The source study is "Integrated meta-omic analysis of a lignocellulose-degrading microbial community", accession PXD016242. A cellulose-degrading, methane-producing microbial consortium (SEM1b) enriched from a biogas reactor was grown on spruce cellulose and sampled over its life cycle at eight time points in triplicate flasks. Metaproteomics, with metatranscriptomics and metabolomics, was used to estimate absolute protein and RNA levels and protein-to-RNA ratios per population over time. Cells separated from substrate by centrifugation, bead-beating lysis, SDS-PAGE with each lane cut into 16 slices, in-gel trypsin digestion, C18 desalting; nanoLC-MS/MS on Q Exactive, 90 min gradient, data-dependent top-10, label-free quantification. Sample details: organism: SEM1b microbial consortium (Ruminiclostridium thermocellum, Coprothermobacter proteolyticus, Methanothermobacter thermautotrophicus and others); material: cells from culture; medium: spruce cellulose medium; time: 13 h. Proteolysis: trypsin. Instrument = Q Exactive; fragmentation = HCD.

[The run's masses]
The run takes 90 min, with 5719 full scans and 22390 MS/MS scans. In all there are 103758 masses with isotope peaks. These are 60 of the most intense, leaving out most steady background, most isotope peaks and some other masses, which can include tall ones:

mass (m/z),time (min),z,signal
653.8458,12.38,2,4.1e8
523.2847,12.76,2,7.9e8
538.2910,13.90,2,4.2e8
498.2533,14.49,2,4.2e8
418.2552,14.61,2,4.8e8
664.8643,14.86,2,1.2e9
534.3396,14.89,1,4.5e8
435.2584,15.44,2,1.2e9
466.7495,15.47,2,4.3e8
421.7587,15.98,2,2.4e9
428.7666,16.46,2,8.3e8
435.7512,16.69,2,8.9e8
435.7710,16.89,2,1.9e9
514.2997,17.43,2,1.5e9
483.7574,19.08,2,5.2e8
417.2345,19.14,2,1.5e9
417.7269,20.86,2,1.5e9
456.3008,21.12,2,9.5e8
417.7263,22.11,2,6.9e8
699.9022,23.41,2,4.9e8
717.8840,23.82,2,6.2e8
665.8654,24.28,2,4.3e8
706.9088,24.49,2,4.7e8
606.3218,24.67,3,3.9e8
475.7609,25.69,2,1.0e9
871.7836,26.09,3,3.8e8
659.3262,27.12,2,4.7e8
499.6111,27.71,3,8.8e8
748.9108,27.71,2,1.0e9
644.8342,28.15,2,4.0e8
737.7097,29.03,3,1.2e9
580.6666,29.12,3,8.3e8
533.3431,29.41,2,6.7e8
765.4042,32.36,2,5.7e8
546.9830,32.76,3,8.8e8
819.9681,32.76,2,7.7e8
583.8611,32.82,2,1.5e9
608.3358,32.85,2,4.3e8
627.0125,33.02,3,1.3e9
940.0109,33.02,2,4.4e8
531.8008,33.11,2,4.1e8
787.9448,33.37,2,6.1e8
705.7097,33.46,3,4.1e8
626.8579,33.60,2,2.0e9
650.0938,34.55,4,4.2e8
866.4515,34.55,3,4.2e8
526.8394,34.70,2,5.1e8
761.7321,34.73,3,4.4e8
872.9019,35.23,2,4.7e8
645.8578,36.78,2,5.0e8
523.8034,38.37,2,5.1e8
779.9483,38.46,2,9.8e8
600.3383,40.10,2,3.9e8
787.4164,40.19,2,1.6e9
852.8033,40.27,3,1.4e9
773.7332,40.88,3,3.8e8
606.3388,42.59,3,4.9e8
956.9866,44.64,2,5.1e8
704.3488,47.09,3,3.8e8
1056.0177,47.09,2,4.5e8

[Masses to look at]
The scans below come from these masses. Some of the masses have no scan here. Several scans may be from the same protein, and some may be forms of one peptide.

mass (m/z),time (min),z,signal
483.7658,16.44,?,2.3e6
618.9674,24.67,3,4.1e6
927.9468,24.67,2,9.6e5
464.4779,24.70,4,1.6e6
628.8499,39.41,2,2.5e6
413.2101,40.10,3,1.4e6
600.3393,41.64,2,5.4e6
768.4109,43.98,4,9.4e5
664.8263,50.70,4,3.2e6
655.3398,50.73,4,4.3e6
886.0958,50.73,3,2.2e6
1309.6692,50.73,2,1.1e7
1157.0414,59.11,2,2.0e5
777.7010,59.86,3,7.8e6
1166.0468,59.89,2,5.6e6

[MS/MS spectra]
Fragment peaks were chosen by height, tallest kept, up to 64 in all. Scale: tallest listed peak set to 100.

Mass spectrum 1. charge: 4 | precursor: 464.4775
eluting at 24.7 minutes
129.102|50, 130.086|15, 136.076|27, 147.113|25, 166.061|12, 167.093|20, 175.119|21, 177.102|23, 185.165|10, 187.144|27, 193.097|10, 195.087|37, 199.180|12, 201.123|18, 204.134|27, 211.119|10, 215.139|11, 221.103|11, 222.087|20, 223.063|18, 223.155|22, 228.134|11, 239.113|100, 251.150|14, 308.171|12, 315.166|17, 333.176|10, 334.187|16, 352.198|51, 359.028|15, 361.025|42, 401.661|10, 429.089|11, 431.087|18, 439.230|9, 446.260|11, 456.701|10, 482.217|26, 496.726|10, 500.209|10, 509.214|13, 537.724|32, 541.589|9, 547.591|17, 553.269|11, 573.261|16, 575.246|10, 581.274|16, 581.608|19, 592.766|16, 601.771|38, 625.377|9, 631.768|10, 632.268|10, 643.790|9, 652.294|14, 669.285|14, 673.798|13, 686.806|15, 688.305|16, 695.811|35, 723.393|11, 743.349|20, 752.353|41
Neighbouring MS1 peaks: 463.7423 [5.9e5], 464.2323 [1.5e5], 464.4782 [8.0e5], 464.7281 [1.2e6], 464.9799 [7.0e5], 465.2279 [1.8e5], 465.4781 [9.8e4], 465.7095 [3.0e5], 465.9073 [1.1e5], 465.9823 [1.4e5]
Plausible peptides:
1) ITHISTGGGASLEFLEGK and a calcium ion in place of two protons (+37.947 Da), position not fixed by the fragments [0.90]
Protein: Phosphoglycerate kinase (pgk, A3DBQ0, Acetivibrio thermocellus)
Fragment matches: 352.20 (b3) | 129.10 (y1-H2O) | 752.35 (y15++) | 601.77 (y12++) | 695.81 (y14++) | 204.13 (y2) | 187.14 (a2) | 147.11 (y1) | 743.35 (y15-H2O++) | 167.09 (y3++) | 581.61 (y17+++ 13C) | 547.59 (y16+++) | 315.17 (y3-H2O) | 334.19 (b3-H2O) | 573.26 (y11++) | 581.27 (y17+++) | 592.77 (y12-H2O++) | 130.09 (y1-NH3) | 686.81 (y14-H2O++) | 652.29 (y13++) | 446.26 (y4) | 215.14 (b2) | 333.18 (y3) | 439.23 (b10-H2O++)

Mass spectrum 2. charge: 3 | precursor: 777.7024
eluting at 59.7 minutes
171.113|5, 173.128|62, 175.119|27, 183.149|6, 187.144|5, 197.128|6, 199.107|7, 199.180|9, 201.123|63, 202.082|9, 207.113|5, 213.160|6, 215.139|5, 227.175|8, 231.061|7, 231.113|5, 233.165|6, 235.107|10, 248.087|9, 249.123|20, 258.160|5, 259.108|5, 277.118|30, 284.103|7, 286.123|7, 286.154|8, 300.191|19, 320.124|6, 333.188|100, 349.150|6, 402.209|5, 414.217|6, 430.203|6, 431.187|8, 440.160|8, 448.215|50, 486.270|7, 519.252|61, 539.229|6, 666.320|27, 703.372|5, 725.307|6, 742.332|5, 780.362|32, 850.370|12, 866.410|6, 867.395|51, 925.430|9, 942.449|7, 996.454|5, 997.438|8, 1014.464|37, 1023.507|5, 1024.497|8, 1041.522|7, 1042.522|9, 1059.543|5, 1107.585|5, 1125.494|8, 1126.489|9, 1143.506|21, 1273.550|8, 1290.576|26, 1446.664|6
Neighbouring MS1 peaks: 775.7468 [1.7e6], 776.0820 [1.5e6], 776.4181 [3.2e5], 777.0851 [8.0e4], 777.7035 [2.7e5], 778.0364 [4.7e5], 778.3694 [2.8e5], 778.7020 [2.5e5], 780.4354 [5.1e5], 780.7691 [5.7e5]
Plausible peptides:
1) TVVWNGPMGVFEFSNFAN[+0.9840]GTR [0.99]
Protein: Phosphoglycerate kinase (pgk, A3DBQ0, Acetivibrio thermocellus)
Fragment matches: 333.19 (y3) | 201.12 (b2) | 173.13 (a2) | 519.25 (y5) | 867.40 (y8) | 448.22 (y4) | 1014.46 (y9) | 780.36 (y7) | 277.12 (internal FE) | 175.12 (y1) | 666.32 (y6) | 1290.58 (y11) | 1143.51 (y10) | 249.12 (internal FE-CO) | 300.19 (b3) | 850.37 (y8-NH3) | 235.11 (internal FS) | 925.43 (b9-NH3) | 1126.49 (y10-NH3) | 202.08 (internal SN) | 286.15 (internal VW) | 1024.50 (b10-NH3) | 997.44 (y9-NH3) | 1125.49 (y10-H2O) | 1273.55 (y11-NH3) | 431.19 (y4-NH3) | 486.27 (b4) | 286.12 (internal GPM) | 1041.52 (b10) | 942.45 (b9) | 1446.66 (y13) | 349.15 (internal FSN) | 430.20 (y4-H2O) | 996.45 (y9-H2O) | 259.11 (internal FE-H2O) | 1023.51 (b10-H2O) | 258.16 (internal VW-CO) | 207.11 (internal FS-CO)

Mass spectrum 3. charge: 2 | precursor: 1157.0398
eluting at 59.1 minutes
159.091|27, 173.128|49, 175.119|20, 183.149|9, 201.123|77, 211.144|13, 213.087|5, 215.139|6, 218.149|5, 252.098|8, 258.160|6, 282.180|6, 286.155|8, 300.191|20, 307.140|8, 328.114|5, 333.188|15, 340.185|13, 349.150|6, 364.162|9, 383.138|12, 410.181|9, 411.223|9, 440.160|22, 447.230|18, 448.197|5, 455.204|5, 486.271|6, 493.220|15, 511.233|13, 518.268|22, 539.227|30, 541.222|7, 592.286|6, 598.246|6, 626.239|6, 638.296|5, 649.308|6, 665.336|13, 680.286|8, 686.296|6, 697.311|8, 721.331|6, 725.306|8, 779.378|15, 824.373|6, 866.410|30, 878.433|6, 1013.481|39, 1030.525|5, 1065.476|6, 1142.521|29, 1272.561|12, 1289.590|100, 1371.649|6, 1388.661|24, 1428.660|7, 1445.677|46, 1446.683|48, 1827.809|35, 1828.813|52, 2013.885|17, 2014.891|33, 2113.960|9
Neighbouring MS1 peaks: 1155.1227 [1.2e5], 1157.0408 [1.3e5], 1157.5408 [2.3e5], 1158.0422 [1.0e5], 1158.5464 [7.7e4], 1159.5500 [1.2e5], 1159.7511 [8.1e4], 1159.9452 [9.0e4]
Compared with scan 2, this peptide measures about 18.02 Da lighter. Shared peaks include that scan's b2, b3, b4, y1 and y3.
Plausible peptides:
1) TVVWN[-17.0265]GPMGVFEFSNFANGTR [0.70]
Protein: Phosphoglycerate kinase (pgk, A3DBQ0, Acetivibrio thermocellus), if the peptide is right
Fragment matches: 1289.59 (y11) | 201.12 (b2) | 1828.81 (y17 13C) | 173.13 (a2) | 1446.68 (y13 13C) | 1445.68 (y13) | 1013.48 (y9) | 1827.81 (y17) | 2014.89 (y18 13C) | 866.41 (y8) | 1142.52 (y10) | 159.09 (imm W) | 1388.66 (y12) | 518.27 (y5) | 300.19 (b3) | 175.12 (y1) | 447.23 (y4) | 2013.89 (y18) | 779.38 (y7) | 333.19 (y3) | 665.34 (y6) | 1272.56 (y11-NH3) | 383.14 (internal N[-17.0265]GPM) | 286.16 (internal VW) | 252.10 (internal N[-17.0265]GP) | 1428.66 (y13-NH3) | 258.16 (internal VW-CO) | 282.18 (b3-H2O) | 486.27 (b4) | 349.15 (internal FSN)

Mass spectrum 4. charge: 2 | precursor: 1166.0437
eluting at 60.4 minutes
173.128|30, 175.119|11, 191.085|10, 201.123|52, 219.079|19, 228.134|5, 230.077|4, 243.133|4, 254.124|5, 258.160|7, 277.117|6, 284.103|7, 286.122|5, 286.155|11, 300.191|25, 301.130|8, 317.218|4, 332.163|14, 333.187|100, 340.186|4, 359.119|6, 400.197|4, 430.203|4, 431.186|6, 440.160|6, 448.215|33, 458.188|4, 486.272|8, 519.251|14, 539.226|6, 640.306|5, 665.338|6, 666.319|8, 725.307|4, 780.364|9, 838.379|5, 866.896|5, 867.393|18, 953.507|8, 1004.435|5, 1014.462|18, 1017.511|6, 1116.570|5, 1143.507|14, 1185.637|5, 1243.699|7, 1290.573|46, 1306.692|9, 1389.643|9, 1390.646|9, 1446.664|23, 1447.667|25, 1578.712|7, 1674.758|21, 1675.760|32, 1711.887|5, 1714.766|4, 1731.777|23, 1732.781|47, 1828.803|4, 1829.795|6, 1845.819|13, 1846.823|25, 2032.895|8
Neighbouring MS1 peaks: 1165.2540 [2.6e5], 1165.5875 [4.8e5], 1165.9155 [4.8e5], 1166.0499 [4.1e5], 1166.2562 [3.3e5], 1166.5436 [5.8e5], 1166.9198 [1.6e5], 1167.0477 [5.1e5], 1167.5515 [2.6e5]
The same neutral mass as scan 2, in a different charge state. Recurring here: that scan's y5, y6, y7, y8, y9, y10, y11 and y13.
Plausible peptides:
1) TVVWNGPMGVFEFSNFAN[+0.9840]GTR [0.99]
Protein: Phosphoglycerate kinase (pgk, A3DBQ0, Acetivibrio thermocellus)
Fragment matches: 333.19 (y3) | 201.12 (b2) | 1732.78 (y16 13C) | 1290.57 (y11) | 448.22 (y4) | 1675.76 (y15 13C) | 173.13 (a2) | 300.19 (b3) | 1846.82 (y17 13C) | 1447.67 (b13-NH3) | 1731.78 (y16) | 1446.66 (y13) | 1674.76 (y15) | 1014.46 (y9) | 867.39 (y8) | 1143.51 (y10) | 519.25 (y5) | 1845.82 (y17) | 175.12 (y1) | 286.16 (internal VW) | 780.36 (y7) | 1390.65 (y12 13C) | 1389.64 (y12) | 486.27 (b4) | 666.32 (y6) | 301.13 (internal WN) | 258.16 (internal VW-CO) | 1829.80 (y17-NH3 13C) | 431.19 (y4-NH3) | 277.12 (internal FE) | 286.12 (internal GPM) | 640.31 (b6-NH3) | 400.20 (internal VWN) | 1828.80 (y17-NH3) | 430.20 (y4-H2O) | 1714.77 (y16-NH3)

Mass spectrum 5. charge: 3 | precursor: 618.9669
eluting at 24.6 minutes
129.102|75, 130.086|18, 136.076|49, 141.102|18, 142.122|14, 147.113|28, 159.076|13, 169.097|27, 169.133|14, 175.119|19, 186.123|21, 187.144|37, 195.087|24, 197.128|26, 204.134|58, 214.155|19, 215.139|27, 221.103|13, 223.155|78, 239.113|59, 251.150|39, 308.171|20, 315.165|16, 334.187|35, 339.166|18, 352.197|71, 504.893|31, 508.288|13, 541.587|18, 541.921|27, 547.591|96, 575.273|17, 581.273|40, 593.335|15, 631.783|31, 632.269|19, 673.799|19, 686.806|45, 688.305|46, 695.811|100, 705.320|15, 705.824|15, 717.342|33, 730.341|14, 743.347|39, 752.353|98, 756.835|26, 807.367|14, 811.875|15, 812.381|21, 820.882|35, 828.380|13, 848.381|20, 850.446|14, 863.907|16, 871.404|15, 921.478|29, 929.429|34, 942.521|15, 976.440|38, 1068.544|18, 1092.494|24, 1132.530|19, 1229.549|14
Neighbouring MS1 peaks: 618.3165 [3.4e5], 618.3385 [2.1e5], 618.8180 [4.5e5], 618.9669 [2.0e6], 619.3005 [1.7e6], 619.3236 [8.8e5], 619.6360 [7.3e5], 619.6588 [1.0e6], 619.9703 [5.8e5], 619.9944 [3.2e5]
Plausible peptides:
1) ITHISTGGGASLEFLEGK + a calcium ion in place of two protons (+37.947 Da) (site open) [0.40]
Protein: Phosphoglycerate kinase (pgk, A3DBQ0, Acetivibrio thermocellus), if the peptide is right
Fragment matches: 695.81 (y14++) | 752.35 (y15++) | 547.59 (y16+++) | 129.10 (y1-H2O) | 352.20 (b3) | 204.13 (y2) | 686.81 (y14-H2O++) | 581.27 (y17+++) | 743.35 (y15-H2O++) | 187.14 (a2) | 334.19 (b3-H2O) | 820.88 (y16++) | 631.78 (b13++) | 147.11 (y1) | 215.14 (b2) | 197.13 (b2-H2O) | 812.38 (y16-H2O++ 13C) | 186.12 (y2-H2O) | 130.09 (y1-NH3) | 315.17 (y3-H2O) | 811.88 (y16-H2O++) | 705.82 (b14++ 13C) | 705.32 (b14++) | 593.34 (y5) | 871.40 (y17++)

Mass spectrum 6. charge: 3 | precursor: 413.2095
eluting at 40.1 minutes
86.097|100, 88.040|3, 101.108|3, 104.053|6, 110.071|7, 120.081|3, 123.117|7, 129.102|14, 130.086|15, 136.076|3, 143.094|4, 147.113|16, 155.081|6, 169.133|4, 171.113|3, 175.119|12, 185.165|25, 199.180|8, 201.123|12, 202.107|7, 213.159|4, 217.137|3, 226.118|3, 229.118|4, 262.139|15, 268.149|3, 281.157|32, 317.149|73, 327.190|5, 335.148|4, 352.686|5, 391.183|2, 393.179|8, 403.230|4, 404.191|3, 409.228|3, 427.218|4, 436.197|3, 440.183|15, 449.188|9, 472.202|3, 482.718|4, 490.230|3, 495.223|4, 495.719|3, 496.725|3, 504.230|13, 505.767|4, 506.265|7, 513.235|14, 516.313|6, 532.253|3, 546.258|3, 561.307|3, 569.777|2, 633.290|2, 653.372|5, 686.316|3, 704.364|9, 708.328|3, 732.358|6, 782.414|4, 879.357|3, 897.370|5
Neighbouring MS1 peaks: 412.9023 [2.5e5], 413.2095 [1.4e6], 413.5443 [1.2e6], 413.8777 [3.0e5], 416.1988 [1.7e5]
Plausible peptides:
1) VLPGIDVLMDK, carrying a calcium ion in place of two protons (+37.947 Da) at an undetermined site [0.90]
Protein: Phosphoglycerate kinase (pgk, A3DBQ0, Acetivibrio thermocellus)
Fragment matches: 86.10 (imm L/I) | 185.17 (a2) | 147.11 (y1) | 130.09 (y1-NH3) | 262.14 (y2) | 129.10 (y1-H2O) | 513.24 (y9++) | 504.23 (y9-H2O++) | 704.36 (a7) | 393.18 (y3) | 506.27 (y4) | 732.36 (b7) | 104.05 (imm M) | 155.08 (internal PG) | 213.16 (b2) | 88.04 (imm D) | 101.11 (imm K) | 436.20 (y7++) | 171.11 (internal GI) | 569.78 (y10++) | 633.29 (b6)

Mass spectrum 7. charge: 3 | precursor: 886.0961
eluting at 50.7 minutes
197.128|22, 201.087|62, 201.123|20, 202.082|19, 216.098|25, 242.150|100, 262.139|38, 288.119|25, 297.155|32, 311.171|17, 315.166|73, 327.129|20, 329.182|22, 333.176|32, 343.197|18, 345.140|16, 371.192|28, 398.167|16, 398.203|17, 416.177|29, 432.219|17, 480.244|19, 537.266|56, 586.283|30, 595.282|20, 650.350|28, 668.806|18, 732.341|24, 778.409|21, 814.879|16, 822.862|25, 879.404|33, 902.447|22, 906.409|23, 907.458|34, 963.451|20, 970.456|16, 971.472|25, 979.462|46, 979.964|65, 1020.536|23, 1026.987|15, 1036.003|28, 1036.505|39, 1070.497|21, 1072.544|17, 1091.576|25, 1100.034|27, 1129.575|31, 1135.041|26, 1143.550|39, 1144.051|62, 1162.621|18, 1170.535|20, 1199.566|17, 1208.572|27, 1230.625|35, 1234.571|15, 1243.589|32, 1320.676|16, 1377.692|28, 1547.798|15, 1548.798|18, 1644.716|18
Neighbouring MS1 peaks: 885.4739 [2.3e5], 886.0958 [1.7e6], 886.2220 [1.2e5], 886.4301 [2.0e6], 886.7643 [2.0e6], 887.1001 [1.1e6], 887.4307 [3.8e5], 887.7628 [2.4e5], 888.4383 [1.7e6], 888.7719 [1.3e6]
Plausible peptides:
1) AVAESGAISIIGGGDSAAAIEQLGFADK plus a calcium ion in place of two protons (+37.947 Da), site not determined [0.90]
Protein: Phosphoglycerate kinase (pgk, A3DBQ0, Acetivibrio thermocellus)
Fragment matches: 242.15 (b3) | 315.17 (y3-H2O) | 979.96 (y20++ 13C) | 1144.05 (y24++ 13C) | 201.09 (internal AE) | 537.27 (y5) | 979.46 (y20++) | 1036.51 (y21++ 13C) | 1143.55 (y24++) | 262.14 (y2) | 907.46 (y8) | 879.40 (y18++) | 333.18 (y3) | 1243.59 (y26++) | 586.28 (b7) | 1036.00 (y21++) | 650.35 (y6) | 371.19 (b4) | 1100.03 (y23++) | 1135.04 (y24-NH3++) | 288.12 (internal AES) | 1091.58 (y10) | 822.86 (y17++) | 216.10 (internal SGA) | 1020.54 (y9) | 329.18 (internal SGAI) | 778.41 (y7) | 201.12 (internal IS) | 480.24 (y4) | 343.20 (a4) | 1644.72 (y17) | 1199.57 (y25-NH3++) | 345.14 (internal AESG) | 1320.68 (y13) | 970.46 (y20-H2O++)

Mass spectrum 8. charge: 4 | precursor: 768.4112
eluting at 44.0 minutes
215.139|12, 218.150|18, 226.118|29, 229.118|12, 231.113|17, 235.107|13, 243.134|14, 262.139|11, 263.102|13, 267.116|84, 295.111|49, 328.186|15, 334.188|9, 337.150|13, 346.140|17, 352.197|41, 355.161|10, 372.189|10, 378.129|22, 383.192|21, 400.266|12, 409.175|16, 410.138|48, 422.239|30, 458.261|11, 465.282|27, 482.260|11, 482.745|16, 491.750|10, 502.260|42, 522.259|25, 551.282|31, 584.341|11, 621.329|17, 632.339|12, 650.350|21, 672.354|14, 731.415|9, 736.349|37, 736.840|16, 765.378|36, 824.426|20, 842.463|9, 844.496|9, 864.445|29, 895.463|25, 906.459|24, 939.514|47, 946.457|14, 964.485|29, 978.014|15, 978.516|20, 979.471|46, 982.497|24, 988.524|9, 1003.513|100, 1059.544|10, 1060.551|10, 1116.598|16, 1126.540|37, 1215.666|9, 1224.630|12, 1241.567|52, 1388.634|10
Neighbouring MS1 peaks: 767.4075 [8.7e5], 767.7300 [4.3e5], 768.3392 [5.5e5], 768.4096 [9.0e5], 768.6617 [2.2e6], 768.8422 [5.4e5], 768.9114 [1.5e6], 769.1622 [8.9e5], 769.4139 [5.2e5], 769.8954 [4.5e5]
Plausible peptides:
1) ITHISTGGGASLEFLEGK[+57.0215]VLPGIDVLM[+15.9949]DK [0.65]
2) ITHISTGGGASLEFLE[+57.0215]GKVLPGIDVLM[+15.9949]DK [0.05]
Too few site-determining ions to place the modification firmly.
Protein: Phosphoglycerate kinase (pgk, A3DBQ0, Acetivibrio thermocellus), if the peptide is right
Fragment matches, assuming the first: 1003.51 (y9) | 939.51 (y9-CH4SO) | 502.26 (y9++) | 352.20 (b3) | 736.35 (y6) | 964.49 (b11-H2O) | 465.28 (b4) | 522.26 (y4) | 895.46 (b10) | 982.50 (b11) | 906.46 (y8) | 383.19 (internal PGID) | 824.43 (b9) | 978.52 (b19++ 13C) | 621.33 (y5) | 409.18 (y3) | 1116.60 (y10) | 482.75 (b11-H2O++) | 978.01 (b19++) | 328.19 (internal IDV) | 672.35 (y6-CH4SO) | 1224.63 (b13) | 215.14 (b2) | 482.26 (internal PGIDV) | 458.26 (y4-CH4SO) | 262.14 (y2) | 372.19 (internal EGK[+57.0215]) | 491.75 (b11++) | 988.52 (y17++) | 334.19 (b3-H2O) | 842.46 (y8-CH4SO) | 1215.67 (y11)

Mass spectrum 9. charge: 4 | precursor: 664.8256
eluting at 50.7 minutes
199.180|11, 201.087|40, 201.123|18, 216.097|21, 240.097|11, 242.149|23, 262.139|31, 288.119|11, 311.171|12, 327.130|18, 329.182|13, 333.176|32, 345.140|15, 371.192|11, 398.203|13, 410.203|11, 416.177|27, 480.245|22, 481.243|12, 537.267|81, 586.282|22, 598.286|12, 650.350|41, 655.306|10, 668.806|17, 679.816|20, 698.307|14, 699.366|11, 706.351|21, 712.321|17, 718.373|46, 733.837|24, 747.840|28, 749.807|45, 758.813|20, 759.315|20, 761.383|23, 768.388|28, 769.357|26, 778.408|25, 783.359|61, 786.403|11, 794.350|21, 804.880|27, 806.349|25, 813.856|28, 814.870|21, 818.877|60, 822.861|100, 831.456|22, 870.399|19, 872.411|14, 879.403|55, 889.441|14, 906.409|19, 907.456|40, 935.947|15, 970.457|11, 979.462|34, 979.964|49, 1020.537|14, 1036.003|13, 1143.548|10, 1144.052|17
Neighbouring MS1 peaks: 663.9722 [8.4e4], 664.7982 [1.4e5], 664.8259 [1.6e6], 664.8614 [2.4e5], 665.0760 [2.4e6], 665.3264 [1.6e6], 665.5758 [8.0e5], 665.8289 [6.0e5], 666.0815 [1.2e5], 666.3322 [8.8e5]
The same neutral mass as scan 7, in a different charge state and at about the same time. The peaks in common include that scan's y7, y8, y9, y17++, y18++, y20++, y21++ and y24++.
Plausible peptides:
1) AVAESGAISIIGGGDSAAAIEQLGFADK plus a calcium ion in place of two protons (+37.947 Da), site not determined [0.90]
Protein: Phosphoglycerate kinase (pgk, A3DBQ0, Acetivibrio thermocellus)
Fragment matches: 822.86 (y17++) | 537.27 (y5) | 879.40 (y18++) | 979.96 (y20++ 13C) | 650.35 (y6) | 907.46 (y8) | 201.09 (internal AE) | 979.46 (y20++) | 333.18 (y3) | 262.14 (y2) | 813.86 (y17-H2O++) | 768.39 (b9-H2O) | 778.41 (y7) | 242.15 (b3) | 761.38 (y7-NH3) | 480.25 (y4) | 586.28 (b7) | 216.10 (internal SGA) | 794.35 (y16++) | 870.40 (y18-H2O++) | 201.12 (internal IS) | 1144.05 (y24++ 13C) | 935.95 (y19++) | 345.14 (internal AESG) | 1020.54 (y9) | 889.44 (y8-H2O) | 329.18 (internal SGAI) | 1036.00 (y21++) | 371.19 (b4) | 970.46 (y20-H2O++) | 699.37 (b8) | 288.12 (internal AES) | 786.40 (b9) | 1143.55 (y24++)

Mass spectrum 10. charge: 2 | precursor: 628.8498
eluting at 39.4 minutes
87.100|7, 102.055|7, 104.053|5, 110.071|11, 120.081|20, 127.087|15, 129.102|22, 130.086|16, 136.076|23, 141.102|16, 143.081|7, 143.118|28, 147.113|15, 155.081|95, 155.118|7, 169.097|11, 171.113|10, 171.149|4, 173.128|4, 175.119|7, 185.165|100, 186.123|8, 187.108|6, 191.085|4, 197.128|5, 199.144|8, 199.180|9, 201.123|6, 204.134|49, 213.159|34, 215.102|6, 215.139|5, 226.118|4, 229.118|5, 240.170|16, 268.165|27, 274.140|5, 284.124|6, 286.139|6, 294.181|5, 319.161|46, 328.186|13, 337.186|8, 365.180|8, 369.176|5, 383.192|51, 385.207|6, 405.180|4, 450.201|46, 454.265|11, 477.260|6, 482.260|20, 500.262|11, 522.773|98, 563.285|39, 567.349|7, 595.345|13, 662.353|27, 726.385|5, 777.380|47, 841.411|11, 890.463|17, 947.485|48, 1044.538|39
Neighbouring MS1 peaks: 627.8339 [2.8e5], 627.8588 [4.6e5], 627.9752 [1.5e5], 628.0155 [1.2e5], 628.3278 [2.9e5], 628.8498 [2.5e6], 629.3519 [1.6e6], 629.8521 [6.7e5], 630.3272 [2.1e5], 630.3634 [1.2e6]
Plausible peptides:
1) VLPGIDVLMDK[+57.0215] [0.40]
2) VLPGIDVLMD[+57.0215]K [0.35]
Too few site-determining ions to place the modification firmly.
Protein: Phosphoglycerate kinase (pgk, A3DBQ0, Acetivibrio thermocellus), if the peptide is right
Fragment matches, assuming the first: 185.17 (a2) | 522.77 (y9++) | 155.08 (internal PG) | 383.19 (internal PGID) | 204.13 (y1) | 947.49 (y8) | 777.38 (y6) | 319.16 (y2) | 450.20 (y3) | 1044.54 (y9) | 563.29 (y4) | 213.16 (b2) | 143.12 (internal GI-CO) | 268.17 (internal LPG) | 662.35 (y5) | 482.26 (internal PGIDV) | 890.46 (y7) | 127.09 (internal PG-CO) | 328.19 (internal IDV) | 595.35 (b6) | 171.11 (internal GI) | 186.12 (y1-H2O) | 567.35 (a6) | 385.21 (internal GIDV) | 187.11 (y1-NH3) | 201.12 (internal ID-CO) | 286.14 (internal GID) | 215.10 (internal DV) | 229.12 (internal ID) | 104.05 (imm M)

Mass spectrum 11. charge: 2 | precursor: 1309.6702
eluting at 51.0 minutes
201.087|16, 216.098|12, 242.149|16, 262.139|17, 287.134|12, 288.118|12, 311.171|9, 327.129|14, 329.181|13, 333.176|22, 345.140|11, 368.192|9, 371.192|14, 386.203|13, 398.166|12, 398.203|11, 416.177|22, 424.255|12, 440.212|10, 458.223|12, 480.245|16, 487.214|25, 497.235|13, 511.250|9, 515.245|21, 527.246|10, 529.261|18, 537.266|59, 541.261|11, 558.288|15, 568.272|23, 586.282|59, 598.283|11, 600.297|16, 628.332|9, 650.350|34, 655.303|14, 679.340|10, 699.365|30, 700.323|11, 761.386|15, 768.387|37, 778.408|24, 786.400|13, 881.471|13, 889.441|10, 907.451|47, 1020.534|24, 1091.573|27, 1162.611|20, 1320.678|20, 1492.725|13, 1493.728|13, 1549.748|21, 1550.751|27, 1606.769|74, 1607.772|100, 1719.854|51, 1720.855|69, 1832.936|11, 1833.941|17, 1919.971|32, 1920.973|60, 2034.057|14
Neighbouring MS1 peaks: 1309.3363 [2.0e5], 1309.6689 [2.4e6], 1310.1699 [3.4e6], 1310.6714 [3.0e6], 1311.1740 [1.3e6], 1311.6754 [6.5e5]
Compared with scan 7, this peptide measures about 37.94 Da lighter. The peaks in common include scan 7's y4, y5, y6, y7, y8, y9, y10 and y13. Moved by the same mass: scan 7's y17 to 1606.77.
Plausible peptides:
1) AVAESGAISIIGGGDSAAAIEQLGFADK [0.99]
Protein: Phosphoglycerate kinase (pgk, A3DBQ0, Acetivibrio thermocellus)
Fragment matches: 1607.77 (y17 13C) | 1606.77 (y17) | 1720.86 (y18 13C) | 1920.97 (y20 13C) | 586.28 (b7) | 537.27 (y5) | 1719.85 (y18) | 907.45 (y8) | 768.39 (b9-H2O) | 650.35 (y6) | 1919.97 (y20) | 699.37 (b8) | 1550.75 (y16 13C) | 1091.57 (y10) | 778.41 (y7) | 1020.53 (y9) | 568.27 (b7-H2O) | 333.18 (y3) | 515.25 (b6) | 1549.75 (y16) | 1320.68 (y13) | 1162.61 (y11) | 262.14 (y2) | 1833.94 (y19 13C) | 242.15 (b3) | 480.25 (y4) | 201.09 (internal AE) | 761.39 (y7-NH3) | 558.29 (a7) | 371.19 (b4) | 786.40 (b9) | 497.24 (b6-H2O) | 329.18 (internal SGAI) | 881.47 (b10-H2O) | 1492.73 (y15) | 1493.73 (y15 13C) | 288.12 (internal AES) | 458.22 (b5) | 216.10 (internal SGA) | 1832.94 (y19) | 345.14 (internal AESG) | 440.21 (b5-H2O) | 889.44 (y8-H2O)

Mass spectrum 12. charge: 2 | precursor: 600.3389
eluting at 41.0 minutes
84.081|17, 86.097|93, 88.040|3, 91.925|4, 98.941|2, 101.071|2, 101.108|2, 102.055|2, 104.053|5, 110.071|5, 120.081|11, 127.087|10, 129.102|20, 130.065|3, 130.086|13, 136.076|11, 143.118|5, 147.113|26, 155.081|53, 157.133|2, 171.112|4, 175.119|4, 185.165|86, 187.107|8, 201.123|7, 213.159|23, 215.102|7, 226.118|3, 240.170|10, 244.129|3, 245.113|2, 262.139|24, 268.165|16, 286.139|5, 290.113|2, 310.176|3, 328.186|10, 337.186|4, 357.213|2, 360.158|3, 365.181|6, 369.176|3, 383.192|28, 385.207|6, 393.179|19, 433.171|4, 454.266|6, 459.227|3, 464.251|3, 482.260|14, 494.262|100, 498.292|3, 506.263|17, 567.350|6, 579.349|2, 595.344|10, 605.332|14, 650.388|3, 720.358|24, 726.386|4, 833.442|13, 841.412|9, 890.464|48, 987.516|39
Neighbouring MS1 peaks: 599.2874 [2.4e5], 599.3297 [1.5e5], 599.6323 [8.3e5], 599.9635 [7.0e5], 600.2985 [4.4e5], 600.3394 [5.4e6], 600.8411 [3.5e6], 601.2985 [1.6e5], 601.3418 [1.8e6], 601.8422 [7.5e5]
Relative to scan 6, the neutral mass is about 37.94 Da lighter. Shared peaks include scan 6's b2, y1, y2, y3 and y4. Shifted by that mass, divided by the ion's charge: scan 6's b6 to 595.34, y9++ to 494.26.
Plausible peptides:
1) VLPGIDVLMDK [0.99]
Protein: Phosphoglycerate kinase (pgk, A3DBQ0, Acetivibrio thermocellus)
Fragment matches: 494.26 (y9++) | 86.10 (imm L/I) | 185.17 (a2) | 155.08 (internal PG) | 890.46 (y8) | 987.52 (y9) | 383.19 (internal PGID) | 147.11 (y1) | 262.14 (y2) | 720.36 (y6) | 213.16 (b2) | 129.10 (y1-H2O) | 393.18 (y3) | 84.08 (imm K-NH3) | 506.26 (y4) | 268.17 (internal LPG) | 482.26 (internal PGIDV) | 605.33 (y5) | 833.44 (y7) | 130.09 (y1-NH3) | 127.09 (internal PG-CO) | 328.19 (internal IDV) | 595.34 (b6) | 187.11 (internal DV-CO) | 215.10 (internal DV) | 567.35 (a6) | 385.21 (internal GIDV) | 104.05 (imm M) | 286.14 (internal GID) | 143.12 (internal GI-CO) | 171.11 (internal GI) | 88.04 (imm D) | 244.13 (y2-H2O) | 459.23 (internal DVLM) | 360.16 (internal LMD) | 101.11 (imm K) | 245.11 (y2-NH3)

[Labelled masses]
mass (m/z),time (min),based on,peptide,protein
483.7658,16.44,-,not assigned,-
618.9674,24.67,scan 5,"ITHISTGGGASLEFLEGK and a calcium ion in place of two protons (+37.947 Da), position not fixed by the fragments (only a guess)","pgk, if the peptide is right"
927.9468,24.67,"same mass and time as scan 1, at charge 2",ITHISTGGGASLEFLEGK with a calcium ion in place of two protons (+37.947 Da) (unlocalised),pgk
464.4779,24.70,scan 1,"ITHISTGGGASLEFLEGK plus a calcium ion in place of two protons (+37.947 Da), site not determined",pgk
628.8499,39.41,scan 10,VLPGIDVLMDK[+57.0215] (only a guess),"pgk, if the peptide is right"
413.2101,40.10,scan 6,"VLPGIDVLMDK plus a calcium ion in place of two protons (+37.947 Da), site not determined",pgk
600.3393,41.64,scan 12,VLPGIDVLMDK,pgk
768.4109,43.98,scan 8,ITHISTGGGASLEFLEGK[+57.0215]VLPGIDVLM[+15.9949]DK (uncertain),"pgk, if the peptide is right"
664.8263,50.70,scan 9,AVAESGAISIIGGGDSAAAIEQLGFADK with a calcium ion in place of two protons (+37.947 Da); the site is not settled,pgk
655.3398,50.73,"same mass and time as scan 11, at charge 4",AVAESGAISIIGGGDSAAAIEQLGFADK,pgk
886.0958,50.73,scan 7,AVAESGAISIIGGGDSAAAIEQLGFADK with a calcium ion in place of two protons (+37.947 Da) (unlocalised),pgk
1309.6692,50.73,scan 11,AVAESGAISIIGGGDSAAAIEQLGFADK,pgk
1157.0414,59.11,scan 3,TVVWN[-17.0265]GPMGVFEFSNFANGTR (uncertain),"pgk, if the peptide is right"
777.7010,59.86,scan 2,TVVWNGPMGVFEFSNFAN[+0.9840]GTR,pgk
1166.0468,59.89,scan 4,TVVWNGPMGVFEFSNFAN[+0.9840]GTR,pgk

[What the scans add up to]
- Scans 1, 2, 4, 6, 7, 9, 11 and 12: 4 peptides of Phosphoglycerate kinase (pgk, A3DBQ0, Acetivibrio thermocellus). These scans cover residues 316-336 and 341-397 of its 397 residues. Scans 3, 5, 8 and 10 may belong here too.